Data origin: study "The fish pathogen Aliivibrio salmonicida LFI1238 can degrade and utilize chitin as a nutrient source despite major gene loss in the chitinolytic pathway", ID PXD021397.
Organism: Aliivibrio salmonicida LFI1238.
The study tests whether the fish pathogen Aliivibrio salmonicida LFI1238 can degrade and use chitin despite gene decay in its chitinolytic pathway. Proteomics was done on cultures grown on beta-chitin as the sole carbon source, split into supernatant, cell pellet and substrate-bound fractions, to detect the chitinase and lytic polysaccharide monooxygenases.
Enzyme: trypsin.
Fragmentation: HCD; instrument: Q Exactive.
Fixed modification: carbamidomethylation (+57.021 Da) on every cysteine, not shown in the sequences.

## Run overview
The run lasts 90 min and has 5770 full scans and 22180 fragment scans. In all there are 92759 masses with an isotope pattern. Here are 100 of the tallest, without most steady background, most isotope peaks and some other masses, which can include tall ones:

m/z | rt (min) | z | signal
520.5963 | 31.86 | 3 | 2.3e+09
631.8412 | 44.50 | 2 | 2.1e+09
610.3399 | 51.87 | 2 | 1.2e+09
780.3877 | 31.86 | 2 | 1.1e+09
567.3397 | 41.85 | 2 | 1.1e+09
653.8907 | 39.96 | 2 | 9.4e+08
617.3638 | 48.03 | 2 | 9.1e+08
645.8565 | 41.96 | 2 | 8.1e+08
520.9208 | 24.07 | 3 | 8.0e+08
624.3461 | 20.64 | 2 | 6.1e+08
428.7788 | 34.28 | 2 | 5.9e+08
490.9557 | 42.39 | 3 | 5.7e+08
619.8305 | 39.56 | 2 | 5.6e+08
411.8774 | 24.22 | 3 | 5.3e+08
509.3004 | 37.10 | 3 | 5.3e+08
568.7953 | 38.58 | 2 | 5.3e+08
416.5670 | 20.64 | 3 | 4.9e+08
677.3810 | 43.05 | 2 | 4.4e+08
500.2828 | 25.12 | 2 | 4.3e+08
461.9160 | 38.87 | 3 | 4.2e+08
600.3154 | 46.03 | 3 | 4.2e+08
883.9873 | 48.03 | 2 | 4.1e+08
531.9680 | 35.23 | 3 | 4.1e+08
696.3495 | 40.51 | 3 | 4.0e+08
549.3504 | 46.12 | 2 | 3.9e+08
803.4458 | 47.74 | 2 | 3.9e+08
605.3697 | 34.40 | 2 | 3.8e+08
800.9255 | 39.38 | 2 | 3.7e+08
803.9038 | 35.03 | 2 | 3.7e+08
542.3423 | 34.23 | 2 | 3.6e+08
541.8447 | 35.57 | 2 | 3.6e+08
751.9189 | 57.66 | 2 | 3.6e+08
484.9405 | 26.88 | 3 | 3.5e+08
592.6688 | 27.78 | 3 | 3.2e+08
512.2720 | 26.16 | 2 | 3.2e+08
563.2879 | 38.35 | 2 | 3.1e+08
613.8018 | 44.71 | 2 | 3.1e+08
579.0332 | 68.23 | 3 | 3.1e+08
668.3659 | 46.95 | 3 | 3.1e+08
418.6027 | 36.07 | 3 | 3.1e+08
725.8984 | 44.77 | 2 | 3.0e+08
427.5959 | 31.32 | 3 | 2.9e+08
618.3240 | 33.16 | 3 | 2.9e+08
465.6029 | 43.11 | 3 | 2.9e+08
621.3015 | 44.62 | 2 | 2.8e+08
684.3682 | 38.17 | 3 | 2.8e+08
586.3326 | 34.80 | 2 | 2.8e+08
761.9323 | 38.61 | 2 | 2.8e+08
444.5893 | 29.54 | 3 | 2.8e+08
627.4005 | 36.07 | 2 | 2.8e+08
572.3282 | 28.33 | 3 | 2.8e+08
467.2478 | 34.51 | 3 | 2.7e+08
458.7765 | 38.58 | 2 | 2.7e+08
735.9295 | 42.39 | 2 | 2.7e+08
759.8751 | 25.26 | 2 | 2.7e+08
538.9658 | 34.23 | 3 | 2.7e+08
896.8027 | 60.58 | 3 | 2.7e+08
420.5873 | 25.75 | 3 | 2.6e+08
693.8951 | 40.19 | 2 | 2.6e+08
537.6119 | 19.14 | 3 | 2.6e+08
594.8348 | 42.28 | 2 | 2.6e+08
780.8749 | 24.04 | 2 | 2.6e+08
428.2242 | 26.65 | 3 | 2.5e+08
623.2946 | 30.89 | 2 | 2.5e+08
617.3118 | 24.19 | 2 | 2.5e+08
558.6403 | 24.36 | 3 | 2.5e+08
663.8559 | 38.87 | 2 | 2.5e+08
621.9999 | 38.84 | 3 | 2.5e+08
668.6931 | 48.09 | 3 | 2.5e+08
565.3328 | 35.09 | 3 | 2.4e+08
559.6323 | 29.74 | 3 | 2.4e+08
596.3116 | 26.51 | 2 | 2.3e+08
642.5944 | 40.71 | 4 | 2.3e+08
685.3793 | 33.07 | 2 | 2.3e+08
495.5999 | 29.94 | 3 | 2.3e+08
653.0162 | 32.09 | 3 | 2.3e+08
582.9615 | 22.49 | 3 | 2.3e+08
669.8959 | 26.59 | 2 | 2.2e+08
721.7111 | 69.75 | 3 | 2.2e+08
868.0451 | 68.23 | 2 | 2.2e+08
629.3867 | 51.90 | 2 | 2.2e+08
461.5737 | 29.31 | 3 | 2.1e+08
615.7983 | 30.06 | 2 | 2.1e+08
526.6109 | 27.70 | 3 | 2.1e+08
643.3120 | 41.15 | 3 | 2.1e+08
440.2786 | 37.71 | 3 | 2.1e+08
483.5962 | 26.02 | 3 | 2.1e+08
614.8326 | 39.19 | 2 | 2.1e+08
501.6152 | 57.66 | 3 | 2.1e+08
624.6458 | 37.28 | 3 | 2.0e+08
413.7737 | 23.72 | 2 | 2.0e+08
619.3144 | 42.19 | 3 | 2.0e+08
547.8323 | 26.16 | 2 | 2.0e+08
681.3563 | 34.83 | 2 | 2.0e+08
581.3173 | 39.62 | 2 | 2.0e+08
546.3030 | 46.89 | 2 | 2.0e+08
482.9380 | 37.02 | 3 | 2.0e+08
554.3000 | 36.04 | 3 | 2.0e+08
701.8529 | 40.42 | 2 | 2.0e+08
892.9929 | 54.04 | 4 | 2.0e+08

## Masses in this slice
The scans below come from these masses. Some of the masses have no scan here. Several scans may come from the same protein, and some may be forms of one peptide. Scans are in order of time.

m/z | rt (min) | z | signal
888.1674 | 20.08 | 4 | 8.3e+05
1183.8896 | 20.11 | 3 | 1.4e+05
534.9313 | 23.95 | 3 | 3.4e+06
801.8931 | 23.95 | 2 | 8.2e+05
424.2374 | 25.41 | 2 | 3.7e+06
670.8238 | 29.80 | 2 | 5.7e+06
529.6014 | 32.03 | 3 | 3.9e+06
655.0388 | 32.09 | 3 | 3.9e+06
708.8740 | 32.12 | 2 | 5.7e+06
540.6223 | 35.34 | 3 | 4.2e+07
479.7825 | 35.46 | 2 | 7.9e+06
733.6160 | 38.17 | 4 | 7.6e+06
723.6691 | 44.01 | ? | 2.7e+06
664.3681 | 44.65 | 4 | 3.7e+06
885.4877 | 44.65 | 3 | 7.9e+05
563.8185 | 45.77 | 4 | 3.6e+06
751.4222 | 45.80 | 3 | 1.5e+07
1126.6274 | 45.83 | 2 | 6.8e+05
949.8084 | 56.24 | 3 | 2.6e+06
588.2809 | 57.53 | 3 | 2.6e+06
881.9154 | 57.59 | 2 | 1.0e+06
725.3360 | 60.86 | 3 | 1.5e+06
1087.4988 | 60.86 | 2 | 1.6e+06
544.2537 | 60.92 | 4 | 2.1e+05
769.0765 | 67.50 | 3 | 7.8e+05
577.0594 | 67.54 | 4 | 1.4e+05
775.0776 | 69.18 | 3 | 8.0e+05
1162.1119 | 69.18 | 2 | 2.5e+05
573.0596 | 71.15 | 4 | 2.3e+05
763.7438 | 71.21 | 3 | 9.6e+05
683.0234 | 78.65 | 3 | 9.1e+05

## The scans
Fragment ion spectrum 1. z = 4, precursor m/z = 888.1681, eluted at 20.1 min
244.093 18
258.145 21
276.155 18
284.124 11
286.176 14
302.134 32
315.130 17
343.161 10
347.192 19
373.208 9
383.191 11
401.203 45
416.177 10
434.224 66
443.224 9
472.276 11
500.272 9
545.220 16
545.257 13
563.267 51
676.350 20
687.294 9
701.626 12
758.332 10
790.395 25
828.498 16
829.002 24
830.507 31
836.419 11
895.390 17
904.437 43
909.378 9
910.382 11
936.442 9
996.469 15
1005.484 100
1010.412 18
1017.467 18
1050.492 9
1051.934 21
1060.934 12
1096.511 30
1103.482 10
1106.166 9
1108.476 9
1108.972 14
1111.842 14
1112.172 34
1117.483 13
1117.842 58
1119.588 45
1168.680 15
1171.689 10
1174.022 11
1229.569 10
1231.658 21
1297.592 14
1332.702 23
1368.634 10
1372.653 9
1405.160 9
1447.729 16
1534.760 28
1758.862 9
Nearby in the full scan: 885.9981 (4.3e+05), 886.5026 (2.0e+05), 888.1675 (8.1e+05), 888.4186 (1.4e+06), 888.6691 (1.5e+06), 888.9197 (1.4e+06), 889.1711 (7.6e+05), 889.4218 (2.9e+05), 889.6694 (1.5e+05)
Putative IDs:
  VVSDVNEAAAHM(+15.99)QTHNASHSDTILTNNIESAEK | 99%
Source protein: Gamma-glutamyl phosphate reductase (proA, B6EIF2)
What each peak is:
244.093 18 internal NE
258.145 21 y2-H2O
276.155 18 y2
284.124 11 internal VSD-H2O
286.176 14 b3
302.134 32 internal VSD
315.130 17 internal NEA
343.161 10 internal VNE
347.192 19 y3
373.208 9 a4
383.191 11 b4-H2O
401.203 45 b4
416.177 10 internal SDVN
434.224 66 y4
443.224 9 internal LTNN
472.276 11 a5
500.272 9 b5
545.220 16 ?
545.257 13 y5-H2O
563.267 51 y5
676.350 20 y6
687.294 9 ?
701.626 12 ?
758.332 10 ?
790.395 25 y7
828.498 16 ?
829.002 24 ?
830.507 31 ?
836.419 11 y15^2
895.390 17 ?
904.437 43 y8
909.378 9 ?
910.382 11 ?
936.442 9 y26^3
996.469 15 b28^3
1005.484 100 y9
1010.412 18 ?
1017.467 18 y28^3
1050.492 9 y29^3
1051.934 21 ?
1060.934 12 ?
1096.511 30 ?
1103.482 10 ?
1106.166 9 ?
1108.476 9 ?
1108.972 14 ?
1111.842 14 ?
1112.172 34 ?
1117.483 13 ?
1117.842 58 y31^3
1119.588 45 ?
1168.680 15 ?
1171.689 10 ?
1174.022 11 ?
1229.569 10 ?
1231.658 21 y11
1297.592 14 y23^2
1332.702 23 y12
1368.634 10 ?
1372.653 9 ?
1405.160 9 ?
1447.729 16 y13
1534.760 28 y14
1758.862 9 y16

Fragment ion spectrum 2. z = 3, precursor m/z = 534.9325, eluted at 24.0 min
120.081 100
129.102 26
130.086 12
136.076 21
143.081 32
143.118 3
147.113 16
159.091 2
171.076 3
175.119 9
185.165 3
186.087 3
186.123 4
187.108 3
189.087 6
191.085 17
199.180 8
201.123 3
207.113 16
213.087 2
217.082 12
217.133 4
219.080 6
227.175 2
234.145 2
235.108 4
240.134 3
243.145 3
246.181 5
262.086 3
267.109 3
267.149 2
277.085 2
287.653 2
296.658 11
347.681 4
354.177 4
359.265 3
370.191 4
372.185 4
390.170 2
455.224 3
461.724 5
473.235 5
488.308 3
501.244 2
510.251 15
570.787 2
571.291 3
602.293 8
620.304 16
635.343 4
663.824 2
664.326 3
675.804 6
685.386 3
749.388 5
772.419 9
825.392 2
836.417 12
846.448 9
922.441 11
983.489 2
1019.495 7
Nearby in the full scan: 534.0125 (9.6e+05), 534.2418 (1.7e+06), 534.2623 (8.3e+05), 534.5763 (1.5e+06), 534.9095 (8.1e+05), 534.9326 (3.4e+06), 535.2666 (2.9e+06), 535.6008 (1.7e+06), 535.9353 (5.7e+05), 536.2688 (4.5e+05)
Putative IDs:
  GGKETFFSNM(+15.99)ELVK | 99%
Source protein: Gamma-glutamyl phosphate reductase (proA, B6EIF2)
What each peak is:
120.081 100 immonium F
129.102 26 y1-H2O
130.086 12 y1-NH3
136.076 21 ?
143.081 32 ?
143.118 3 ?
147.113 16 y1
159.091 2 ?
171.076 3 ?
175.119 9 ?
185.165 3 ?
186.087 3 ?
186.123 4 internal GK
187.108 3 ?
189.087 6 ?
191.085 17 ?
199.180 8 ?
201.123 3 ?
207.113 16 internal FS-CO
213.087 2 ?
217.082 12 ?
217.133 4 ?
219.080 6 ?
227.175 2 ?
234.145 2 ?
235.108 4 internal FS
240.134 3 ?
243.145 3 b3
246.181 5 y2
262.086 3 internal NM(+15.99)
267.109 3 ?
267.149 2 ?
277.085 2 internal M(+15.99)E
287.653 2 ?
296.658 11 ?
347.681 4 ?
354.177 4 b4-H2O
359.265 3 y3
370.191 4 ?
372.185 4 b4
390.170 2 internal M(+15.99)EL
455.224 3 b5-H2O
461.724 5 ?
473.235 5 b5
488.308 3 y4
501.244 2 ?
510.251 15 ?
570.787 2 ?
571.291 3 ?
602.293 8 b6-H2O
620.304 16 b6
635.343 4 y5
663.824 2 ?
664.326 3 ?
675.804 6 ?
685.386 3 y6-CH4SO
749.388 5 y6
772.419 9 y7-CH4SO
825.392 2 ?
836.417 12 y7
846.448 9 ?
922.441 11 ?
983.489 2 y8
1019.495 7 ?

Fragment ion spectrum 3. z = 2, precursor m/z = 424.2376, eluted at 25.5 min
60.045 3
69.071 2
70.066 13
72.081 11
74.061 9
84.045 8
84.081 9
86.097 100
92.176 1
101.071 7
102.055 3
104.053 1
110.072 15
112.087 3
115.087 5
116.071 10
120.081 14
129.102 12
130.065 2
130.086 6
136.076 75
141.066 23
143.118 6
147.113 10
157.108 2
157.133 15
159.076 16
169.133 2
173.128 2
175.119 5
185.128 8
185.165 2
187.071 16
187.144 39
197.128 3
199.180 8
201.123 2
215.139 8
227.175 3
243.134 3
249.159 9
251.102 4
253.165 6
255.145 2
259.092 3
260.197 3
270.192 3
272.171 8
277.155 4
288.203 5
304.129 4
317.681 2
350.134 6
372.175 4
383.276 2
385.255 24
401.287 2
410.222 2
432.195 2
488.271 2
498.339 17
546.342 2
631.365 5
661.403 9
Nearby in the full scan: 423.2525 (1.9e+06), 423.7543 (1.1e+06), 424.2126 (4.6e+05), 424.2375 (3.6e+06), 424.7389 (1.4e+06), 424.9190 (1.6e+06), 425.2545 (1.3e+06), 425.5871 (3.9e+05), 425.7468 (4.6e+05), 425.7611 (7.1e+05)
Putative IDs:
  ADYLIRP | 99%
Source protein: Gamma-glutamyl phosphate reductase (proA, B6EIF2)
What each peak is:
60.045 3 ?
69.071 2 ?
70.066 13 immonium P
72.081 11 ?
74.061 9 ?
84.045 8 ?
84.081 9 ?
86.097 100 immonium L/I
92.176 1 ?
101.071 7 ?
102.055 3 ?
104.053 1 ?
110.072 15 ?
112.087 3 immonium R-NH3
115.087 5 ?
116.071 10 y1
120.081 14 ?
129.102 12 ?
130.065 2 ?
130.086 6 ?
136.076 75 immonium Y
141.066 23 ?
143.118 6 ?
147.113 10 ?
157.108 2 ?
157.133 15 ?
159.076 16 a2
169.133 2 ?
173.128 2 ?
175.119 5 ?
185.128 8 ?
185.165 2 ?
187.071 16 b2
187.144 39 ?
197.128 3 ?
199.180 8 internal LI-CO
201.123 2 ?
215.139 8 ?
227.175 3 internal LI
243.134 3 ?
249.159 9 internal YL-CO
251.102 4 ?
253.165 6 ?
255.145 2 y2-NH3
259.092 3 ?
260.197 3 ?
270.192 3 internal IR
272.171 8 y2
277.155 4 internal YL
288.203 5 ?
304.129 4 ?
317.681 2 ?
350.134 6 b3
372.175 4 ?
383.276 2 internal LIR
385.255 24 y3
401.287 2 ?
410.222 2 ?
432.195 2 ?
488.271 2 ?
498.339 17 y4
546.342 2 internal YLIR
631.365 5 ?
661.403 9 y5

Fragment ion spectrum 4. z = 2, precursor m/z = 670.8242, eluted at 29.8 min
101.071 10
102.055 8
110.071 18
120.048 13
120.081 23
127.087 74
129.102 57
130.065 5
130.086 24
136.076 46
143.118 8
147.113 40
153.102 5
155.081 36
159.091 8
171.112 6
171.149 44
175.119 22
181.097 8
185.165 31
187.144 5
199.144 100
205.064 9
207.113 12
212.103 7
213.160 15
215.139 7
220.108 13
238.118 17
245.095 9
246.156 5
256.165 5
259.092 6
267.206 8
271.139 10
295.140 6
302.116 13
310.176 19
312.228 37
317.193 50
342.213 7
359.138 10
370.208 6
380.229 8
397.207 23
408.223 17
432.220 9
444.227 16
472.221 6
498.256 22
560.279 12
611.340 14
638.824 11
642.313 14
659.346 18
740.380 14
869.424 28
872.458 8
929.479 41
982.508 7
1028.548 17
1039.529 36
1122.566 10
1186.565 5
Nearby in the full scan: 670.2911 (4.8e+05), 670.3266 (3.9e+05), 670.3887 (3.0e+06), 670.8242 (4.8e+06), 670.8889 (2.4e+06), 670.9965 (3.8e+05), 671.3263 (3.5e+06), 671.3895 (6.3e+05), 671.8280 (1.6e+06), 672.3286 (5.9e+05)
Putative IDs:
  GPM(+15.99)GLEELTSYK | 99%
Source protein: Gamma-glutamyl phosphate reductase (proA, B6EIF2)
What each peak is:
101.071 10 ?
102.055 8 immonium E
110.071 18 ?
120.048 13 ?
120.081 23 ?
127.087 74 a2
129.102 57 y1-H2O
130.065 5 ?
130.086 24 y1-NH3
136.076 46 immonium Y
143.118 8 ?
147.113 40 y1
153.102 5 ?
155.081 36 b2
159.091 8 ?
171.112 6 ?
171.149 44 ?
175.119 22 ?
181.097 8 ?
185.165 31 ?
187.144 5 ?
199.144 100 ?
205.064 9 ?
207.113 12 ?
212.103 7 ?
213.160 15 ?
215.139 7 ?
220.108 13 ?
238.118 17 b3-CH4SO
245.095 9 ?
246.156 5 ?
256.165 5 ?
259.092 6 ?
267.206 8 ?
271.139 10 ?
295.140 6 b4-CH4SO
302.116 13 b3
310.176 19 y2
312.228 37 ?
317.193 50 ?
342.213 7 ?
359.138 10 b4
370.208 6 ?
380.229 8 ?
397.207 23 y3
408.223 17 b5-CH4SO
432.220 9 ?
444.227 16 a5
472.221 6 b5
498.256 22 y4
560.279 12 ?
611.340 14 y5
638.824 11 precursor-CH4SO^2
642.313 14 y11^2
659.346 18 ?
740.380 14 y6
869.424 28 y7
872.458 8 ?
929.479 41 ?
982.508 7 y8
1028.548 17 ?
1039.529 36 y9
1122.566 10 y10-CH4SO
1186.565 5 y10

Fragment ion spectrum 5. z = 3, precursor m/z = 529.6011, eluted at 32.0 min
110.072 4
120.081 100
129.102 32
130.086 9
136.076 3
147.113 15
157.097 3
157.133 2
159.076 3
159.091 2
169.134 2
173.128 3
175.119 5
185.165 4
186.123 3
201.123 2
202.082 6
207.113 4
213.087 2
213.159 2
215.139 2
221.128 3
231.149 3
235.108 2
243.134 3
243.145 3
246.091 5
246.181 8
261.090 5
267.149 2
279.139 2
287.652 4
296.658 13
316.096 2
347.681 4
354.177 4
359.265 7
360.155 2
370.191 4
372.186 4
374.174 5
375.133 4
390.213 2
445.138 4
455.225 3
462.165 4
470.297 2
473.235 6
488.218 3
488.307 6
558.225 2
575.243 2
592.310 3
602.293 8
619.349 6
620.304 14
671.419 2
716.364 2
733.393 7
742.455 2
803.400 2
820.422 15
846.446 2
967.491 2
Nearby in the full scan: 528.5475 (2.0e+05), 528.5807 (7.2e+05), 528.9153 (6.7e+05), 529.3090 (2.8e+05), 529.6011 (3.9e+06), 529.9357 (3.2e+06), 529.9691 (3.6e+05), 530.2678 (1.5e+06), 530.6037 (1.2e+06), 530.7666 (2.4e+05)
Against scan 2, this peptide measures about 15.99 Da lighter. Recurring here: that scan's b3, b4, b5, b6, y1, y2, y3 and y4. Moved by the same mass: scan 2's y5 to 619.349, y6 to 733.393, y7 to 820.422, y8 to 967.491.
Putative IDs:
  GGKETFFSNMELVK | 99%
Source protein: Gamma-glutamyl phosphate reductase (proA, B6EIF2)
What each peak is:
110.072 4 ?
120.081 100 immonium F
129.102 32 y1-H2O
130.086 9 y1-NH3
136.076 3 ?
147.113 15 y1
157.097 3 ?
157.133 2 ?
159.076 3 ?
159.091 2 ?
169.134 2 ?
173.128 3 ?
175.119 5 ?
185.165 4 internal LV-CO
186.123 3 internal GK
201.123 2 ?
202.082 6 internal SN
207.113 4 internal FS-CO
213.087 2 ?
213.159 2 internal LV
215.139 2 internal EL-CO
221.128 3 ?
231.149 3 ?
235.108 2 internal FS
243.134 3 internal EL
243.145 3 b3
246.091 5 internal NM
246.181 8 y2
261.090 5 internal ME
267.149 2 ?
279.139 2 ?
287.652 4 ?
296.658 13 ?
316.096 2 ?
347.681 4 ?
354.177 4 b4-H2O
359.265 7 y3
360.155 2 ?
370.191 4 ?
372.186 4 b4
374.174 5 internal MEL
375.133 4 internal NME
390.213 2 ?
445.138 4 ?
455.225 3 b5-H2O
462.165 4 internal SNME
470.297 2 y4-H2O
473.235 6 b5
488.218 3 internal NMEL
488.307 6 y4
558.225 2 ?
575.243 2 ?
592.310 3 a6
602.293 8 b6-H2O
619.349 6 y5
620.304 14 b6
671.419 2 ?
716.364 2 y6-NH3
733.393 7 y6
742.455 2 ?
803.400 2 y7-NH3
820.422 15 y7
846.446 2 ?
967.491 2 y8

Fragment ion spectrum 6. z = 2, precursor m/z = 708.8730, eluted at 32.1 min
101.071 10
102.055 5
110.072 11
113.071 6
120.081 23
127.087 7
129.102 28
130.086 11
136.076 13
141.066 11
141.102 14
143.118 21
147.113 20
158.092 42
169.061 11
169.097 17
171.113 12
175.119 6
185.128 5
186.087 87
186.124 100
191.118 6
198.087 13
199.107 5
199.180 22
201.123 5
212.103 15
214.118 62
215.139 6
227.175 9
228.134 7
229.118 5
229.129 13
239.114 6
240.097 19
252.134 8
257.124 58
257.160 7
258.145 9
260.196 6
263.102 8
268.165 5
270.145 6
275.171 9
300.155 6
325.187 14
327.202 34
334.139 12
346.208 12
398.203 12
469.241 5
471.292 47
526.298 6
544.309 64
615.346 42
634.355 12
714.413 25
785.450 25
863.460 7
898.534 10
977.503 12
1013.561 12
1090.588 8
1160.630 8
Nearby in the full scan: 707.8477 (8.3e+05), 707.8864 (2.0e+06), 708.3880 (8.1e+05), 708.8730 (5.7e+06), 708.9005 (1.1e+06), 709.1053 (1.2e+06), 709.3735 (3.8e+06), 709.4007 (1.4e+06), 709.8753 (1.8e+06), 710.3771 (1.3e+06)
Putative IDs:
  NAAFDLAVAPTAQK | 90%
Source protein: Gamma-glutamyl phosphate reductase (proA, B6EIF2)
What each peak is:
101.071 10 immonium Q
102.055 5 ?
110.072 11 ?
113.071 6 ?
120.081 23 immonium F
127.087 7 ?
129.102 28 y1-H2O
130.086 11 y1-NH3
136.076 13 ?
141.066 11 ?
141.102 14 internal AP-CO
143.118 21 internal AV-CO
147.113 20 y1
158.092 42 a2
169.061 11 b2-NH3
169.097 17 internal AP
171.113 12 internal AV
175.119 6 ?
185.128 5 internal LA
186.087 87 b2
186.124 100 ?
191.118 6 ?
198.087 13 ?
199.107 5 internal PT
199.180 22 ?
201.123 5 internal DL-CO
212.103 15 ?
214.118 62 ?
215.139 6 ?
227.175 9 ?
228.134 7 ?
229.118 5 internal DL
229.129 13 a3
239.114 6 b3-H2O
240.097 19 b3-NH3
252.134 8 internal APT-H2O
257.124 58 b3
257.160 7 y2-H2O
258.145 9 y2-NH3
260.196 6 ?
263.102 8 internal FD
268.165 5 internal VAP
270.145 6 internal APT
275.171 9 y2
300.155 6 internal DLA
325.187 14 ?
327.202 34 ?
334.139 12 internal AFD
346.208 12 y3
398.203 12 internal PTAQ
469.241 5 ?
471.292 47 ?
526.298 6 y5-H2O
544.309 64 y5
615.346 42 y6
634.355 12 ?
714.413 25 y7
785.450 25 y8
863.460 7 ?
898.534 10 y9
977.503 12 ?
1013.561 12 y10
1090.588 8 ?
1160.630 8 y11

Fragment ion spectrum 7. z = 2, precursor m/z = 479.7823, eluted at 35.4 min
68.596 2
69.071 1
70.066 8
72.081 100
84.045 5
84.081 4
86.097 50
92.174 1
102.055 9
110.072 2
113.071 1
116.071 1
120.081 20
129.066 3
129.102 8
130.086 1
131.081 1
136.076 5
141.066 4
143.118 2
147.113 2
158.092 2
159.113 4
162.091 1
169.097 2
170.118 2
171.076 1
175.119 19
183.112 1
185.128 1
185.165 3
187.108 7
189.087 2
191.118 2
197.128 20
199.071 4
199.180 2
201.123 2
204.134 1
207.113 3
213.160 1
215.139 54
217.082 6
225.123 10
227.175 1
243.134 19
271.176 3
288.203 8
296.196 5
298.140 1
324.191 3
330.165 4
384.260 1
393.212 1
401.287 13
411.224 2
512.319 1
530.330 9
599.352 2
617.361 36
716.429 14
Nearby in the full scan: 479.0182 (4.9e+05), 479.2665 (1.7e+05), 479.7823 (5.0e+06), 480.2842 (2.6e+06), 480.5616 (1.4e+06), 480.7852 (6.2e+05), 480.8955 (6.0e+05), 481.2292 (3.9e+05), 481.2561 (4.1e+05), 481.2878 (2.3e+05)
Putative IDs:
  ELVSELLR | 99%
Source protein: Gamma-glutamyl phosphate reductase (proA, B6EIF2)
What each peak is:
68.596 2 ?
69.071 1 ?
70.066 8 ?
72.081 100 immonium V
84.045 5 immonium E-H2O
84.081 4 ?
86.097 50 immonium L/I
92.174 1 ?
102.055 9 a1
110.072 2 ?
113.071 1 ?
116.071 1 ?
120.081 20 ?
129.066 3 ?
129.102 8 ?
130.086 1 ?
131.081 1 ?
136.076 5 ?
141.066 4 ?
143.118 2 ?
147.113 2 ?
158.092 2 y1-NH3
159.113 4 internal VS-CO
162.091 1 ?
169.097 2 internal VS-H2O
170.118 2 ?
171.076 1 ?
175.119 19 y1
183.112 1 ?
185.128 1 ?
185.165 3 internal LV-CO
187.108 7 internal VS
189.087 2 internal SE-CO
191.118 2 ?
197.128 20 ?
199.071 4 internal SE-H2O
199.180 2 internal LL-CO
201.123 2 ?
204.134 1 ?
207.113 3 ?
213.160 1 internal LV
215.139 54 a2
217.082 6 internal SE
225.123 10 b2-H2O
227.175 1 internal LL
243.134 19 b2
271.176 3 y2-NH3
288.203 8 y2
296.196 5 ?
298.140 1 ?
324.191 3 b3-H2O
330.165 4 internal SEL
384.260 1 y3-NH3
393.212 1 ?
401.287 13 y3
411.224 2 b4-H2O
512.319 1 y4-H2O
530.330 9 y4
599.352 2 y5-H2O
617.361 36 y5
716.429 14 y6

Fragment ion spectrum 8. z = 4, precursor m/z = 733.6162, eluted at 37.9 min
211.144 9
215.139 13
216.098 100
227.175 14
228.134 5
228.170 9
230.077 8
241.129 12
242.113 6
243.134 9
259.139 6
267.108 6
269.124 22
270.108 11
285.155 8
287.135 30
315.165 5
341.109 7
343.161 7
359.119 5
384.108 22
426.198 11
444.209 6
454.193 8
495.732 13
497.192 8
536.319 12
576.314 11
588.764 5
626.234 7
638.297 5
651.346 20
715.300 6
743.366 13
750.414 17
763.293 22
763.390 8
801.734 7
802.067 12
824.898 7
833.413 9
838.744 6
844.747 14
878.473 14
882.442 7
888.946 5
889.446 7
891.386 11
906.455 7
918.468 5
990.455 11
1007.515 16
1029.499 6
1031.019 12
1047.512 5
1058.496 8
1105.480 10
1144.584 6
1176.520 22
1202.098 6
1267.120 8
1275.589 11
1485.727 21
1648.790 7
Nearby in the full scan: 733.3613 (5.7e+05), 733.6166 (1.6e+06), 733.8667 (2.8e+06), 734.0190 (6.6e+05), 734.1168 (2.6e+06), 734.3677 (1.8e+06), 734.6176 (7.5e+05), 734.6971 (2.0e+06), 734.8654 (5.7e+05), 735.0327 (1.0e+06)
Putative IDs: unknown

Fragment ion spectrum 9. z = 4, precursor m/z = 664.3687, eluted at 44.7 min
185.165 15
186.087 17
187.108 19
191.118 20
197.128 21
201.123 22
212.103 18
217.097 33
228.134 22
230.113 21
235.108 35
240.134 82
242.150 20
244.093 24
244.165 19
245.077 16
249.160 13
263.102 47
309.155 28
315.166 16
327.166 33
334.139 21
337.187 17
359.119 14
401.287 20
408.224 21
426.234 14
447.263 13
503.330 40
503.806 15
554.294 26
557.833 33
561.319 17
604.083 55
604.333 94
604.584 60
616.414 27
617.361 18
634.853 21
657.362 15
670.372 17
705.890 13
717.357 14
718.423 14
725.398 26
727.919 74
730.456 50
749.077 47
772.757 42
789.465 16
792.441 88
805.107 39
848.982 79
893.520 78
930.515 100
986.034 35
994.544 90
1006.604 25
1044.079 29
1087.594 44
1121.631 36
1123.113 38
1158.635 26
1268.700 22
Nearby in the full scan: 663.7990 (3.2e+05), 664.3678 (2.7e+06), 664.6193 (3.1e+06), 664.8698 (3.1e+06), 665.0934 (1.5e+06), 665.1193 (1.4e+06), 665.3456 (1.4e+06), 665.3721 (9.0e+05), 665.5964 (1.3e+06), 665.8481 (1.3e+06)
Putative IDs:
  AGLPAASVQYIEKPDRELVSELLR | 99%
Source protein: Gamma-glutamyl phosphate reductase (proA, B6EIF2)
What each peak is:
185.165 15 ?
186.087 17 ?
187.108 19 ?
191.118 20 ?
197.128 21 ?
201.123 22 ?
212.103 18 internal AAS-H2O
217.097 33 ?
228.134 22 ?
230.113 21 internal AAS
235.108 35 ?
240.134 82 internal PAA
242.150 20 b3
244.093 24 ?
244.165 19 ?
245.077 16 ?
249.160 13 ?
263.102 47 ?
309.155 28 ?
315.166 16 internal SVQ
327.166 33 internal PAAS
334.139 21 ?
337.187 17 ?
359.119 14 ?
401.287 20 y3
408.224 21 ?
426.234 14 internal PAASV
447.263 13 ?
503.330 40 ?
503.806 15 ?
554.294 26 internal PAASVQ
557.833 33 y9^2
561.319 17 ?
604.083 55 y21^4
604.333 94 y21^4 isotope
604.584 60 y21^4 2nd isotope
616.414 27 ?
617.361 18 y5
634.853 21 ?
657.362 15 ?
670.372 17 ?
705.890 13 ?
717.357 14 ?
718.423 14 ?
725.398 26 y18^3
727.919 74 y12^2
730.456 50 ?
749.077 47 y19^3
772.757 42 y20^3
789.465 16 ?
792.441 88 y13^2
805.107 39 y21^3
848.982 79 y14^2
893.520 78 ?
930.515 100 y15^2
986.034 35 y16-NH3^2
994.544 90 y16^2
1006.604 25 ?
1044.079 29 y17^2
1087.594 44 y18^2
1121.631 36 ?
1123.113 38 y19^2
1158.635 26 y20^2
1268.700 22 ?

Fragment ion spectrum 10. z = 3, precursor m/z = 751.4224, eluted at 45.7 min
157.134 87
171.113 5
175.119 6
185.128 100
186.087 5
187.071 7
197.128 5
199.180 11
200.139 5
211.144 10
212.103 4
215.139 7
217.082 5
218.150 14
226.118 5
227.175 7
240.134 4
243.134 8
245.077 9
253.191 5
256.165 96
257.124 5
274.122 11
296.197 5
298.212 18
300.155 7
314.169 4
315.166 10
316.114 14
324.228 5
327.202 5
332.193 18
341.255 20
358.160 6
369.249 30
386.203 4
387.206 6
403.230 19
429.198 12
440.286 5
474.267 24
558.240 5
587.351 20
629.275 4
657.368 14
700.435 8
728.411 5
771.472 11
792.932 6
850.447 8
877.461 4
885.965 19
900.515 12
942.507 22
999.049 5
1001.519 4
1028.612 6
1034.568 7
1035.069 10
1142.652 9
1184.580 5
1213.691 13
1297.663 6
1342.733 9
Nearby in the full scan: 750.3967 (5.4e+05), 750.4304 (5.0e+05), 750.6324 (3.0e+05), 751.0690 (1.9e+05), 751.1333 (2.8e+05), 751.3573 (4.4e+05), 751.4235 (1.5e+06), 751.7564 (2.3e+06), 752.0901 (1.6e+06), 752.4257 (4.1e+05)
Putative IDs:
  ALAIIADELEANKEAILAANAK | 99%
Source protein: Gamma-glutamyl phosphate reductase (proA, B6EIF2)
What each peak is:
157.134 87 a2
171.113 5 ?
175.119 6 ?
185.128 100 b2
186.087 5 internal AN
187.071 7 internal AD
197.128 5 ?
199.180 11 internal II-CO
200.139 5 y2-H2O
211.144 10 ?
212.103 4 ?
215.139 7 internal EL-CO
217.082 5 internal DE-CO
218.150 14 y2
226.118 5 ?
227.175 7 internal II
240.134 4 ?
243.134 8 internal EL
245.077 9 internal DE
253.191 5 ?
256.165 96 b3
257.124 5 internal AAN
274.122 11 ?
296.197 5 ?
298.212 18 internal LAI
300.155 7 internal IAD
314.169 4 internal LEA
315.166 10 y3-NH3
316.114 14 internal ADE
324.228 5 ?
327.202 5 ?
332.193 18 y3
341.255 20 a4
358.160 6 internal DEL
369.249 30 b4
386.203 4 y4-NH3
387.206 6 ?
403.230 19 y4
429.198 12 internal IADE
440.286 5 ?
474.267 24 y5
558.240 5 ?
587.351 20 y6
629.275 4 ?
657.368 14 ?
700.435 8 y7
728.411 5 y14^2
771.472 11 y8
792.932 6 y15^2
850.447 8 y16^2
877.461 4 ?
885.965 19 y17^2
900.515 12 y9
942.507 22 y18^2
999.049 5 y19^2
1001.519 4 ?
1028.612 6 y10
1034.568 7 y20^2
1035.069 10 y20^2 isotope
1142.652 9 y11
1184.580 5 ?
1213.691 13 y12
1297.663 6 ?
1342.733 9 y13

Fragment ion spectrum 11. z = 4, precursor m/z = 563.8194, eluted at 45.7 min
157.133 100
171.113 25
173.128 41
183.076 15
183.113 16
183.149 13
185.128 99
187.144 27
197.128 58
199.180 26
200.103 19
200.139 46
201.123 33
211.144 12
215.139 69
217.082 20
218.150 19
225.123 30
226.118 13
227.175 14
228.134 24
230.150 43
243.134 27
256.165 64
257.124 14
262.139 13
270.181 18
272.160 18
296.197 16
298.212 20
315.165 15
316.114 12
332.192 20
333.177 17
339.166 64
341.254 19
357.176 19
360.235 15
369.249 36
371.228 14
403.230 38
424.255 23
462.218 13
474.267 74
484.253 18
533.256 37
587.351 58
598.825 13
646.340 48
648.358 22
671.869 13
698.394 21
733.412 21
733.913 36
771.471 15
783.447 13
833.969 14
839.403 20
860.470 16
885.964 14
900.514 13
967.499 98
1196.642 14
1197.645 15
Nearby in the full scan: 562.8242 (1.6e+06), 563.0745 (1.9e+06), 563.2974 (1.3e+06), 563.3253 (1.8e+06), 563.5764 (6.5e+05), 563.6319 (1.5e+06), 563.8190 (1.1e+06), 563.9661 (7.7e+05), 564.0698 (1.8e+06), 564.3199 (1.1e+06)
The same neutral mass as scan 10, in a different charge state and at about the same time. Shared peaks include scan 10's y2, y3, y4, y5, y6, y8, y9 and y17^2.
Putative IDs:
  ALAIIADELEANKEAILAANAK | 99%
Source protein: Gamma-glutamyl phosphate reductase (proA, B6EIF2)
What each peak is:
157.133 100 a2
171.113 25 ?
173.128 41 ?
183.076 15 ?
183.113 16 ?
183.149 13 ?
185.128 99 b2
187.144 27 ?
197.128 58 ?
199.180 26 ?
200.103 19 ?
200.139 46 y2-H2O
201.123 33 y2-NH3
211.144 12 ?
215.139 69 ?
217.082 20 ?
218.150 19 y2
225.123 30 ?
226.118 13 ?
227.175 14 ?
228.134 24 ?
230.150 43 ?
243.134 27 ?
256.165 64 b3
257.124 14 internal AAN
262.139 13 ?
270.181 18 ?
272.160 18 ?
296.197 16 ?
298.212 20 internal LAI
315.165 15 y3-NH3
316.114 12 internal ADE
332.192 20 y3
333.177 17 ?
339.166 64 ?
341.254 19 a4
357.176 19 ?
360.235 15 ?
369.249 36 b4
371.228 14 ?
403.230 38 y4
424.255 23 ?
462.218 13 ?
474.267 74 y5
484.253 18 ?
533.256 37 ?
587.351 58 y6
598.825 13 ?
646.340 48 ?
648.358 22 ?
671.869 13 y13^2
698.394 21 ?
733.412 21 ?
733.913 36 ?
771.471 15 y8
783.447 13 ?
833.969 14 ?
839.403 20 ?
860.470 16 ?
885.964 14 y17^2
900.514 13 y9
967.499 98 ?
1196.642 14 ?
1197.645 15 ?

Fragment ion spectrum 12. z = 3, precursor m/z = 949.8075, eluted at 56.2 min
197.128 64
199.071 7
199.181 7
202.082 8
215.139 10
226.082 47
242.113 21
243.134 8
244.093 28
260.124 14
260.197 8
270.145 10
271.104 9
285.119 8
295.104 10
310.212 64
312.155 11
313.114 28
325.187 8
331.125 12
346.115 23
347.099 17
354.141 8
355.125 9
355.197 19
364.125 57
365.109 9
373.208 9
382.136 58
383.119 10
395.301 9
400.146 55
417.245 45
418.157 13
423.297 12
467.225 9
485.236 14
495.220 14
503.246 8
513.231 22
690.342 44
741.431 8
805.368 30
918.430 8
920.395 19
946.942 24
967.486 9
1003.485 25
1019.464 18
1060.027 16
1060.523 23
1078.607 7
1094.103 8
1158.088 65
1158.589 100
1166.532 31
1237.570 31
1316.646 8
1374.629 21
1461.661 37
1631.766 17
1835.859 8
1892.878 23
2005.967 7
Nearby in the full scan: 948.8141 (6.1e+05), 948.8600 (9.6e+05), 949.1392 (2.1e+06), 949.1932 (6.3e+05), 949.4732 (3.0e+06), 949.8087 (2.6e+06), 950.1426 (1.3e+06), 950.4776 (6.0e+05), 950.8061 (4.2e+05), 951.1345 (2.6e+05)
Putative IDs:
  ENSSIPVIIGGFGISHAFVDDSADLER isolated at M+2 | 99%
Source protein: Gamma-glutamyl phosphate reductase (proA, B6EIF2)
What each peak is:
197.128 64 internal PV
199.071 7 ?
199.181 7 ?
202.082 8 internal NS
215.139 10 internal LE-CO
226.082 47 b2-H2O
242.113 21 ?
243.134 8 internal LE
244.093 28 b2
260.124 14 ?
260.197 8 ?
270.145 10 ?
271.104 9 ?
285.119 8 ?
295.104 10 ?
310.212 64 internal IPV
312.155 11 ?
313.114 28 b3-H2O
325.187 8 ?
331.125 12 b3
346.115 23 ?
347.099 17 ?
354.141 8 ?
355.125 9 ?
355.197 19 ?
364.125 57 ?
365.109 9 ?
373.208 9 ?
382.136 58 ?
383.119 10 ?
395.301 9 ?
400.146 55 b4-H2O
417.245 45 y3
418.157 13 b4
423.297 12 internal IPVI
467.225 9 ?
485.236 14 ?
495.220 14 ?
503.246 8 ?
513.231 22 b5-H2O
690.342 44 y6
741.431 8 ?
805.368 30 y7
918.430 8 y17^2
920.395 19 y8
946.942 24 y18^2
967.486 9 ?
1003.485 25 y19^2
1019.464 18 y9
1060.027 16 y20^2
1060.523 23 y20^2 isotope
1078.607 7 ?
1094.103 8 ?
1158.088 65 y22^2
1158.589 100 y22^2 isotope
1166.532 31 y10
1237.570 31 y11
1316.646 8 ?
1374.629 21 y12
1461.661 37 y13
1631.766 17 y15
1835.859 8 y17
1892.878 23 y18
2005.967 7 y19

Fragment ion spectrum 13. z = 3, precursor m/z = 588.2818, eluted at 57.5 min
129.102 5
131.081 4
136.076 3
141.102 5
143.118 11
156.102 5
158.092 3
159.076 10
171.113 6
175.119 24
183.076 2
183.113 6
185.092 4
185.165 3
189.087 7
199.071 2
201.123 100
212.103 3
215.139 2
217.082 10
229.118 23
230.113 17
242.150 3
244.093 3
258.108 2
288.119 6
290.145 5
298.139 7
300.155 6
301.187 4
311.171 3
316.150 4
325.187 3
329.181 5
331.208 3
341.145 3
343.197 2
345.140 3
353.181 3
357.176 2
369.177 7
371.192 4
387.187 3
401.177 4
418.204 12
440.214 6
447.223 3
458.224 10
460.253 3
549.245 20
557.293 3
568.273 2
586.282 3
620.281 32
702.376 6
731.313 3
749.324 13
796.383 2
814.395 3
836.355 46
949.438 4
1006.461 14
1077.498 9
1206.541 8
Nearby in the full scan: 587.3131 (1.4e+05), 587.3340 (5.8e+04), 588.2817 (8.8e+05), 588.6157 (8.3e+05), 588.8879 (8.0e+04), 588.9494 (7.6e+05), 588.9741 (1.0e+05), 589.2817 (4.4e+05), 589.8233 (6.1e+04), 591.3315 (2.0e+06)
Putative IDs:
  DISAAVEAGISEAMQDR | 99%
Source protein: Gamma-glutamyl phosphate reductase (proA, B6EIF2)
What each peak is:
129.102 5 ?
131.081 4 internal SA-CO
136.076 3 ?
141.102 5 ?
143.118 11 internal AV-CO
156.102 5 ?
158.092 3 y1-NH3
159.076 10 internal SA
171.113 6 internal AV
175.119 24 y1
183.076 2 ?
183.113 6 ?
185.092 4 ?
185.165 3 ?
189.087 7 internal SE-CO
199.071 2 internal SE-H2O
201.123 100 a2
212.103 3 internal SAA-H2O
215.139 2 ?
217.082 10 internal SE
229.118 23 b2
230.113 17 internal SAA
242.150 3 internal AAV
244.093 3 internal QD
258.108 2 internal EAG
288.119 6 internal SEA
290.145 5 y2
298.139 7 b3-H2O
300.155 6 internal AVE
301.187 4 ?
311.171 3 ?
316.150 4 b3
325.187 3 ?
329.181 5 internal SAAV
331.208 3 ?
341.145 3 ?
343.197 2 internal ISAA
345.140 3 ?
353.181 3 ?
357.176 2 internal VEAG
369.177 7 b4-H2O
371.192 4 internal AAVE
387.187 3 b4
401.177 4 y3-NH3
418.204 12 y3
440.214 6 b5-H2O
447.223 3 ?
458.224 10 b5
460.253 3 ?
549.245 20 y4
557.293 3 b6
568.273 2 ?
586.282 3 ?
620.281 32 y5
702.376 6 ?
731.313 3 y6-H2O
749.324 13 y6
796.383 2 b9-H2O
814.395 3 b9
836.355 46 y7
949.438 4 y8
1006.461 14 y9
1077.498 9 y10
1206.541 8 y11

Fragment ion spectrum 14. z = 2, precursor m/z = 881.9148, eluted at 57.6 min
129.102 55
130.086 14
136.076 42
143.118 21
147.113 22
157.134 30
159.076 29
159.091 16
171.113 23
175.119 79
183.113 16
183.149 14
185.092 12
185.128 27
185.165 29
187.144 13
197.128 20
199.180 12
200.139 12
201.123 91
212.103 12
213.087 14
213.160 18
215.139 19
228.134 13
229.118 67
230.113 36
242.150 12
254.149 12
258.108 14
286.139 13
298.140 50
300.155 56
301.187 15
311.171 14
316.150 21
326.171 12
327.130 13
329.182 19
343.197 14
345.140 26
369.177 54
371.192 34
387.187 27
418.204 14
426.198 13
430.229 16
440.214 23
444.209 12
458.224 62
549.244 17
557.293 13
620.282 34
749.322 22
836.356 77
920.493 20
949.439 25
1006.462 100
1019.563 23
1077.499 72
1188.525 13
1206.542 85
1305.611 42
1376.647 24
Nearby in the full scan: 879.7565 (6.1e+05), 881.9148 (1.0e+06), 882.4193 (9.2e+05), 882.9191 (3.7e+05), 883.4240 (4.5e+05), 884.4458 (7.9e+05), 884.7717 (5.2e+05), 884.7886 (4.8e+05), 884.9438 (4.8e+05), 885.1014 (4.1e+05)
The same neutral mass as scan 13, at another charge and at about the same time. Recurring here: that scan's y4, y5, y6, y7, y8, y9, y10 and y11.
Putative IDs:
  DISAAVEAGISEAMQDR | 99%
Source protein: Gamma-glutamyl phosphate reductase (proA, B6EIF2)
What each peak is:
129.102 55 ?
130.086 14 ?
136.076 42 ?
143.118 21 internal AV-CO
147.113 22 ?
157.134 30 ?
159.076 29 internal SA
159.091 16 ?
171.113 23 internal AV
175.119 79 y1
183.113 16 ?
183.149 14 ?
185.092 12 ?
185.128 27 ?
185.165 29 ?
187.144 13 ?
197.128 20 ?
199.180 12 ?
200.139 12 ?
201.123 91 a2
212.103 12 internal SAA-H2O
213.087 14 ?
213.160 18 ?
215.139 19 ?
228.134 13 ?
229.118 67 b2
230.113 36 internal SAA
242.150 12 internal AAV
254.149 12 ?
258.108 14 internal EAG
286.139 13 ?
298.140 50 b3-H2O
300.155 56 internal AVE
301.187 15 ?
311.171 14 ?
316.150 21 b3
326.171 12 ?
327.130 13 ?
329.182 19 internal SAAV
343.197 14 internal ISAA
345.140 26 ?
369.177 54 b4-H2O
371.192 34 internal AAVE
387.187 27 b4
418.204 14 y3
426.198 13 ?
430.229 16 a5
440.214 23 b5-H2O
444.209 12 ?
458.224 62 b5
549.244 17 y4
557.293 13 b6
620.282 34 y5
749.322 22 y6
836.356 77 y7
920.493 20 ?
949.439 25 y8
1006.462 100 y9
1019.563 23 ?
1077.499 72 y10
1188.525 13 y11-H2O
1206.542 85 y11
1305.611 42 y12
1376.647 24 y13

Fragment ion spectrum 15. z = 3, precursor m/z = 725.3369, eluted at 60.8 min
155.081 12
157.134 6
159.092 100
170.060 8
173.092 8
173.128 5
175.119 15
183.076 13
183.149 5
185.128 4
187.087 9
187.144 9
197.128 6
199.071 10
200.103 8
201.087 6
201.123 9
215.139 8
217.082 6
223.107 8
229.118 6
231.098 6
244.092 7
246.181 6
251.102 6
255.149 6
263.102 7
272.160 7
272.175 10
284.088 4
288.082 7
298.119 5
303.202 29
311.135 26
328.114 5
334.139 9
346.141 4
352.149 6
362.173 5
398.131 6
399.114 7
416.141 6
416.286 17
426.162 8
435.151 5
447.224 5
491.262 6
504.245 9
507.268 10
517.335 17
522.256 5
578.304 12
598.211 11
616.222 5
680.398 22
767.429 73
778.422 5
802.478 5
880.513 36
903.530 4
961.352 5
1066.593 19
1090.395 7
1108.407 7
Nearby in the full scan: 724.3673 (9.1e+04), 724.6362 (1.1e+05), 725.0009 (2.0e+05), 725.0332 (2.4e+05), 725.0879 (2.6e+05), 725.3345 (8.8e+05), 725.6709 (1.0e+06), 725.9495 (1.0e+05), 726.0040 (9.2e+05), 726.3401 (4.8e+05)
Putative IDs:
  EAQDGDFDTEWLSYTLGVK | 99%
Source protein: Gamma-glutamyl phosphate reductase (proA, B6EIF2)
What each peak is:
155.081 12 ?
157.134 6 ?
159.092 100 immonium W
170.060 8 ?
173.092 8 a2
173.128 5 internal LS-CO
175.119 15 ?
183.076 13 b2-H2O
183.149 5 ?
185.128 4 ?
187.087 9 ?
187.144 9 internal TL-CO
197.128 6 internal TL-H2O
199.071 10 internal DT-H2O
200.103 8 internal AQ
201.087 6 b2
201.123 9 internal LS
215.139 8 internal TL
217.082 6 internal DT
223.107 8 internal SY-CO
229.118 6 ?
231.098 6 internal TE
244.092 7 internal QD
246.181 6 y2
251.102 6 internal SY
255.149 6 ?
263.102 7 internal DF
272.160 7 internal TLG
272.175 10 ?
284.088 4 ?
288.082 7 internal DGD
298.119 5 ?
303.202 29 y3
311.135 26 b3-H2O
328.114 5 ?
334.139 9 internal SYT-H2O
346.141 4 ?
352.149 6 internal SYT
362.173 5 ?
398.131 6 ?
399.114 7 ?
416.141 6 internal QDGD
416.286 17 y4
426.162 8 b4-H2O
435.151 5 internal DGDF
447.224 5 ?
491.262 6 ?
504.245 9 ?
507.268 10 ?
517.335 17 y5
522.256 5 ?
578.304 12 ?
598.211 11 b6-H2O
616.222 5 b6
680.398 22 y6
767.429 73 y7
778.422 5 ?
802.478 5 ?
880.513 36 y8
903.530 4 ?
961.352 5 b9-H2O
1066.593 19 y9
1090.395 7 b10-H2O
1108.407 7 b10

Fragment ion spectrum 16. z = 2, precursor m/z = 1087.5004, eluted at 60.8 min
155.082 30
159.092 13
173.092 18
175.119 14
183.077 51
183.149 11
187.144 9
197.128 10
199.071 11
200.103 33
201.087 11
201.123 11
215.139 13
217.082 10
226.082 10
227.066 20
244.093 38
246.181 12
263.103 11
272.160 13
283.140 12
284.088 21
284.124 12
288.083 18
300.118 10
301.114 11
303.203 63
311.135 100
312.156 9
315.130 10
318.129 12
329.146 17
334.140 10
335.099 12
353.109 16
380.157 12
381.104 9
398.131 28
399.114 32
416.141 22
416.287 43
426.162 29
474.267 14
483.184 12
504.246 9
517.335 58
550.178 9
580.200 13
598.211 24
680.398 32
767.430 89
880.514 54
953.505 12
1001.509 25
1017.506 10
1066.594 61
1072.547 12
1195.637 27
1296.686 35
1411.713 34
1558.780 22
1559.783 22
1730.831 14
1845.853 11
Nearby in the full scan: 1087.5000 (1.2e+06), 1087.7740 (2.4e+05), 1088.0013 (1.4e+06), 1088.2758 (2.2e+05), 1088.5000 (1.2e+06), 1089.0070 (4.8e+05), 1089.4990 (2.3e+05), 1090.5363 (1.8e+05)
The same neutral mass as scan 15, at another charge and at about the same time. The peaks in common include scan 15's y2, y3, y4, y5, y6, y7, y8 and y9.
Putative IDs:
  EAQDGDFDTEWLSYTLGVK | 99%
Source protein: Gamma-glutamyl phosphate reductase (proA, B6EIF2)
What each peak is:
155.082 30 ?
159.092 13 immonium W
173.092 18 a2
175.119 14 ?
183.077 51 b2-H2O
183.149 11 ?
187.144 9 internal TL-CO
197.128 10 internal TL-H2O
199.071 11 internal DT-H2O
200.103 33 internal AQ
201.087 11 b2
201.123 11 internal LS
215.139 13 internal TL
217.082 10 internal DT
226.082 10 ?
227.066 20 ?
244.093 38 internal QD
246.181 12 y2
263.103 11 internal DF
272.160 13 internal TLG
283.140 12 ?
284.088 21 ?
284.124 12 ?
288.083 18 internal DGD
300.118 10 ?
301.114 11 internal QDG
303.203 63 y3
311.135 100 b3-H2O
312.156 9 ?
315.130 10 internal AQD
318.129 12 ?
329.146 17 b3
334.140 10 ?
335.099 12 ?
353.109 16 ?
380.157 12 ?
381.104 9 ?
398.131 28 ?
399.114 32 ?
416.141 22 internal QDGD
416.287 43 y4
426.162 29 b4-H2O
474.267 14 ?
483.184 12 b5-H2O
504.246 9 ?
517.335 58 y5
550.178 9 ?
580.200 13 ?
598.211 24 b6-H2O
680.398 32 y6
767.430 89 y7
880.514 54 y8
953.505 12 ?
1001.509 25 ?
1017.506 10 ?
1066.594 61 y9
1072.547 12 ?
1195.637 27 y10
1296.686 35 y11
1411.713 34 y12
1558.780 22 y13
1559.783 22 y13 isotope
1730.831 14 y15
1845.853 11 y16

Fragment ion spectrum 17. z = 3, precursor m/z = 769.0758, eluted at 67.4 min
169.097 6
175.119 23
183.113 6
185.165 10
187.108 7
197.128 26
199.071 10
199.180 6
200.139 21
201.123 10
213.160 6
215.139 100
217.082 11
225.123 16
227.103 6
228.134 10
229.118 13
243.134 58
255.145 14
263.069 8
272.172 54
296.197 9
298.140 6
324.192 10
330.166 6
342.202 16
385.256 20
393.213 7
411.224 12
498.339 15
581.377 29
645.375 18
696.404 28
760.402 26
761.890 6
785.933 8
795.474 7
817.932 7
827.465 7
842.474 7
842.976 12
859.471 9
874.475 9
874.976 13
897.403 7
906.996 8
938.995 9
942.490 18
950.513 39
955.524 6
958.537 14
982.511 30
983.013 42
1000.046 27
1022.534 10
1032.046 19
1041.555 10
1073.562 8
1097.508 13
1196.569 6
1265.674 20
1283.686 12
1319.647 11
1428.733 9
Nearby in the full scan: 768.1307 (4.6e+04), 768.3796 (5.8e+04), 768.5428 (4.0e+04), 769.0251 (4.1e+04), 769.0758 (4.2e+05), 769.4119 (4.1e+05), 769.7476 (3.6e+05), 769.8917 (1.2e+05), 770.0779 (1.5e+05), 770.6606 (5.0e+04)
Putative IDs:
  ELVSELLRLDDYVDM(+15.99)IIPR | 99%
Source protein: Gamma-glutamyl phosphate reductase (proA, B6EIF2)
What each peak is:
169.097 6 internal VS-H2O
175.119 23 y1
183.113 6 ?
185.165 10 internal LV-CO
187.108 7 internal VS
197.128 26 ?
199.071 10 internal SE-H2O
199.180 6 ?
200.139 21 ?
201.123 10 internal LD-CO
213.160 6 internal LV
215.139 100 a2
217.082 11 internal SE
225.123 16 b2-H2O
227.103 6 ?
228.134 10 ?
229.118 13 internal LD
243.134 58 b2
255.145 14 y2-NH3
263.069 8 internal DM(+15.99)
272.172 54 y2
296.197 9 ?
298.140 6 ?
324.192 10 b3-H2O
330.166 6 internal SEL
342.202 16 b3
385.256 20 y3
393.213 7 ?
411.224 12 b4-H2O
498.339 15 y4
581.377 29 y5-CH4SO
645.375 18 y5
696.404 28 y6-CH4SO
760.402 26 y6
761.890 6 ?
785.933 8 y13-CH4SO^2
795.474 7 y7-CH4SO
817.932 7 y13^2
827.465 7 ?
842.474 7 y14-CH4SO^2
842.976 12 y14-CH4SO^2 isotope
859.471 9 y7
874.475 9 y14^2
874.976 13 y14^2 isotope
897.403 7 ?
906.996 8 y15-CH4SO^2
938.995 9 y15^2
942.490 18 ?
950.513 39 y16-CH4SO^2
955.524 6 ?
958.537 14 y8-CH4SO
982.511 30 y16^2
983.013 42 y16^2 isotope
1000.046 27 y17-CH4SO^2
1022.534 10 y8
1032.046 19 y17^2
1041.555 10 ?
1073.562 8 y9-CH4SO
1097.508 13 ?
1196.569 6 ?
1265.674 20 b11-H2O
1283.686 12 b11
1319.647 11 ?
1428.733 9 b12-H2O

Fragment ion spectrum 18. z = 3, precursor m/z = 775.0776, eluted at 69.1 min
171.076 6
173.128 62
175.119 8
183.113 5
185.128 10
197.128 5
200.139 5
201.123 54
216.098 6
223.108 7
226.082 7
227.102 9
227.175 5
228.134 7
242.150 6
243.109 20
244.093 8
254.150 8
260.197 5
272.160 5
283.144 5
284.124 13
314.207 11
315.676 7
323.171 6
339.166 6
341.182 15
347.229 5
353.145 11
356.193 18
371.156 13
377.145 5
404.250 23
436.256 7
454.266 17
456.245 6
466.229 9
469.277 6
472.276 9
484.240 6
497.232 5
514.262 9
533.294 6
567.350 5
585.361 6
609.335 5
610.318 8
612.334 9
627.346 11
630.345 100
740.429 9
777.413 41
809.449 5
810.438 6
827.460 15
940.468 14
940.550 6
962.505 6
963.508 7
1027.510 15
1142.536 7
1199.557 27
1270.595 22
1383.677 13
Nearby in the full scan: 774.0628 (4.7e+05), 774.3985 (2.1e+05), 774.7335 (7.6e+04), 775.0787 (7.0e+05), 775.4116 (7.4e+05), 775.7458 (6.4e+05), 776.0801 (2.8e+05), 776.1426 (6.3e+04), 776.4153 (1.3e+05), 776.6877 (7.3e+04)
Putative IDs:
  SLISALNQILAGDSYFPEGSIK | 99%
Source protein: Transcriptional regulator, LuxR response regulator receiver (VSAL_I2824, B6EN90)
What each peak is:
171.076 6 ?
173.128 62 a2
175.119 8 ?
183.113 5 b2-H2O
185.128 10 internal AL
197.128 5 ?
200.139 5 internal LN-CO
201.123 54 b2
216.098 6 ?
223.108 7 ?
226.082 7 ?
227.102 9 internal PE
227.175 5 internal LI
228.134 7 internal LN
242.150 6 internal QI
243.109 20 internal NQ
244.093 8 internal AGD
254.150 8 internal ISA-H2O
260.197 5 y2
272.160 5 internal ISA
283.144 5 ?
284.124 13 internal PEG
314.207 11 b3
315.676 7 y6^2
323.171 6 ?
339.166 6 ?
341.182 15 ?
347.229 5 y3
353.145 11 ?
356.193 18 internal LNQ
371.156 13 internal PEGS
377.145 5 ?
404.250 23 y4
436.256 7 ?
454.266 17 b5-H2O
456.245 6 ?
466.229 9 ?
469.277 6 internal LNQI
472.276 9 b5
484.240 6 internal PEGSI
497.232 5 ?
514.262 9 y9^2
533.294 6 y5
567.350 5 b6-H2O
585.361 6 b6
609.335 5 ?
610.318 8 ?
612.334 9 y6-H2O
627.346 11 ?
630.345 100 y6
740.429 9 ?
777.413 41 y7
809.449 5 b8-H2O
810.438 6 b8-NH3
827.460 15 b8
940.468 14 y8
940.550 6 b9
962.505 6 ?
963.508 7 ?
1027.510 15 y9
1142.536 7 y10
1199.557 27 y11
1270.595 22 y12
1383.677 13 y13

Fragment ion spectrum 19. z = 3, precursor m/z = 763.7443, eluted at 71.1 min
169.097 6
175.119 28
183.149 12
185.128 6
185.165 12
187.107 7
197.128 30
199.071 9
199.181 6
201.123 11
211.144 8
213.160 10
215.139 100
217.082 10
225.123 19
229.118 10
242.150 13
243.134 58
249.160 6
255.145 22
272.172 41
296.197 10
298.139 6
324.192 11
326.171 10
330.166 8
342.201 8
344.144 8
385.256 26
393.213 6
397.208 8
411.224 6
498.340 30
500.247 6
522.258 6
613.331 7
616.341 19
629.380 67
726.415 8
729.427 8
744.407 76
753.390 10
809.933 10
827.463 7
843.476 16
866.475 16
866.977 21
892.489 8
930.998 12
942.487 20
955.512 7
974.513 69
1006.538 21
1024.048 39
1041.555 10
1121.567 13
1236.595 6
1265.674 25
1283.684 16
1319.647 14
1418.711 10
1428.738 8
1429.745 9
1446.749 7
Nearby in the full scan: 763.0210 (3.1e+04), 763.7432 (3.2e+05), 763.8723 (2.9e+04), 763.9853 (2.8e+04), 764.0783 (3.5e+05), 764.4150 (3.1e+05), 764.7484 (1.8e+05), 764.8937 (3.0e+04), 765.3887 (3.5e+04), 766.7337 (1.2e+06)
Against scan 17, the neutral mass is about 15.99 Da lighter. Shared peaks include that scan's b2, b3, b11, y1, y2, y3 and y4. Shifted by that mass, divided by the ion's charge: scan 17's y5 to 629.380, y6 to 744.407, y7 to 843.476, y8 to 1006.538, y13^2 to 809.933.
Putative IDs:
  ELVSELLRLDDYVDMIIPR | 99%
Source protein: Gamma-glutamyl phosphate reductase (proA, B6EIF2)
What each peak is:
169.097 6 internal VS-H2O
175.119 28 y1
183.149 12 internal IP-CO
185.128 6 ?
185.165 12 internal LV-CO
187.107 7 internal VS
197.128 30 ?
199.071 9 internal SE-H2O
199.181 6 ?
201.123 11 internal LD-CO
211.144 8 internal IP
213.160 10 internal LV
215.139 100 a2
217.082 10 internal SE
225.123 19 b2-H2O
229.118 10 internal LD
242.150 13 ?
243.134 58 b2
249.160 6 ?
255.145 22 y2-NH3
272.172 41 y2
296.197 10 ?
298.139 6 ?
324.192 11 b3-H2O
326.171 10 ?
330.166 8 internal SEL
342.201 8 b3
344.144 8 internal LDD
385.256 26 y3
393.213 6 ?
397.208 8 ?
411.224 6 b4-H2O
498.340 30 y4
500.247 6 internal RLDD
522.258 6 ?
613.331 7 ?
616.341 19 ?
629.380 67 y5
726.415 8 ?
729.427 8 ?
744.407 76 y6
753.390 10 y12^2
809.933 10 y13^2
827.463 7 ?
843.476 16 y7
866.475 16 y14^2
866.977 21 y14^2 isotope
892.489 8 ?
930.998 12 y15^2
942.487 20 ?
955.512 7 ?
974.513 69 y16^2
1006.538 21 y8
1024.048 39 y17^2
1041.555 10 ?
1121.567 13 y9
1236.595 6 y10
1265.674 25 b11-H2O
1283.684 16 b11
1319.647 14 ?
1418.711 10 ?
1428.738 8 b12-H2O
1429.745 9 b12-H2O isotope
1446.749 7 b12

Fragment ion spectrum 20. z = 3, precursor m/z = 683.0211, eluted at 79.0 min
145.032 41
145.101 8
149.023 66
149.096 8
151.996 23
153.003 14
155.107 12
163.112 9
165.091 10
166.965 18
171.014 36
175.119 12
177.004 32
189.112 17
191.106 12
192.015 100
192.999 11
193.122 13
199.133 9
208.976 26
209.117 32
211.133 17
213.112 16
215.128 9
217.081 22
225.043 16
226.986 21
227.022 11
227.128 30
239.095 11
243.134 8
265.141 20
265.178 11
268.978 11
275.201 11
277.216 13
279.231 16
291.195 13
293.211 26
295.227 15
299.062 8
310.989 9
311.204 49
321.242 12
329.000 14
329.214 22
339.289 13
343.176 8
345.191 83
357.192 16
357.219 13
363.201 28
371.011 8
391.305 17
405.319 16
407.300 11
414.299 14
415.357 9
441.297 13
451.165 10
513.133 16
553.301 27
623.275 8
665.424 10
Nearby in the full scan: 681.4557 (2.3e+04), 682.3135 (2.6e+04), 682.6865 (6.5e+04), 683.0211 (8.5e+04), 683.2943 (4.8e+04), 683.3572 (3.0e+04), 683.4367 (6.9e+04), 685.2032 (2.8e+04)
Putative IDs: no reliable match

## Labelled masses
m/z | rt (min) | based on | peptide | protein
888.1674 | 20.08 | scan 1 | VVSDVNEAAAHM(+15.99)QTHNASHSDTILTNNIESAEK | proA
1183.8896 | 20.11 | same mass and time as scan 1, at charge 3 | VVSDVNEAAAHM(+15.99)QTHNASHSDTILTNNIESAEK | proA
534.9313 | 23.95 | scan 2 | GGKETFFSNM(+15.99)ELVK | proA
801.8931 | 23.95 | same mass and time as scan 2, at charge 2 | GGKETFFSNM(+15.99)ELVK | proA
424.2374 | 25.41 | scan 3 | ADYLIRP | proA
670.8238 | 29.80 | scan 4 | GPM(+15.99)GLEELTSYK | proA
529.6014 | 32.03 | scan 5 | GGKETFFSNMELVK | proA
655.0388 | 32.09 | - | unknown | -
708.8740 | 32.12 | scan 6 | NAAFDLAVAPTAQK | proA
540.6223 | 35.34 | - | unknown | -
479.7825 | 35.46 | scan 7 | ELVSELLR | proA
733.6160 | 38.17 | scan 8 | unknown | -
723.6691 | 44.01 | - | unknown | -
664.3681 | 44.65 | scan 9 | AGLPAASVQYIEKPDRELVSELLR | proA
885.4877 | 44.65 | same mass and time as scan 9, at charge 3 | AGLPAASVQYIEKPDRELVSELLR | proA
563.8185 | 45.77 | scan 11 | ALAIIADELEANKEAILAANAK | proA
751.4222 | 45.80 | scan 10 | ALAIIADELEANKEAILAANAK | proA
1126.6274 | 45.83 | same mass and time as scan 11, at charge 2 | ALAIIADELEANKEAILAANAK | proA
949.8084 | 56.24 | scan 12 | ENSSIPVIIGGFGISHAFVDDSADLER isolated at M+2 | proA
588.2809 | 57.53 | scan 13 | DISAAVEAGISEAMQDR | proA
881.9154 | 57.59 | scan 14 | DISAAVEAGISEAMQDR | proA
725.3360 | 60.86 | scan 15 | EAQDGDFDTEWLSYTLGVK | proA
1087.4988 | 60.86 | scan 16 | EAQDGDFDTEWLSYTLGVK | proA
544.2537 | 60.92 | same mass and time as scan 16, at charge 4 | EAQDGDFDTEWLSYTLGVK | proA
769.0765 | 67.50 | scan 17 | ELVSELLRLDDYVDM(+15.99)IIPR | proA
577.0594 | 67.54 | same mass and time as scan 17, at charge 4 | ELVSELLRLDDYVDM(+15.99)IIPR | proA
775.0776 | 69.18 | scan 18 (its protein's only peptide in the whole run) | SLISALNQILAGDSYFPEGSIK | Transcriptional regulator, LuxR response regulator receiver (B6EN90) (rests on one peptide)
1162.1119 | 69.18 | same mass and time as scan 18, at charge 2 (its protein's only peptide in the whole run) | SLISALNQILAGDSYFPEGSIK | Transcriptional regulator, LuxR response regulator receiver (B6EN90) (rests on one peptide)
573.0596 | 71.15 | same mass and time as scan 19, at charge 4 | ELVSELLRLDDYVDMIIPR | proA
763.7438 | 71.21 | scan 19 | ELVSELLRLDDYVDMIIPR | proA
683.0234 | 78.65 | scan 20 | unknown | -

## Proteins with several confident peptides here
- Scans 1, 2, 3, 4, 5, 6, 7, 9, 10, 11, 12, 13, 14, 15, 16, 17 and 19: 12 peptides of Gamma-glutamyl phosphate reductase (proA, B6EIF2). These scans cover residues 7-20, 23-61, 140-153, 162-196, 207-233, 299-350, 391-402 and 407-413 of its 413 residues.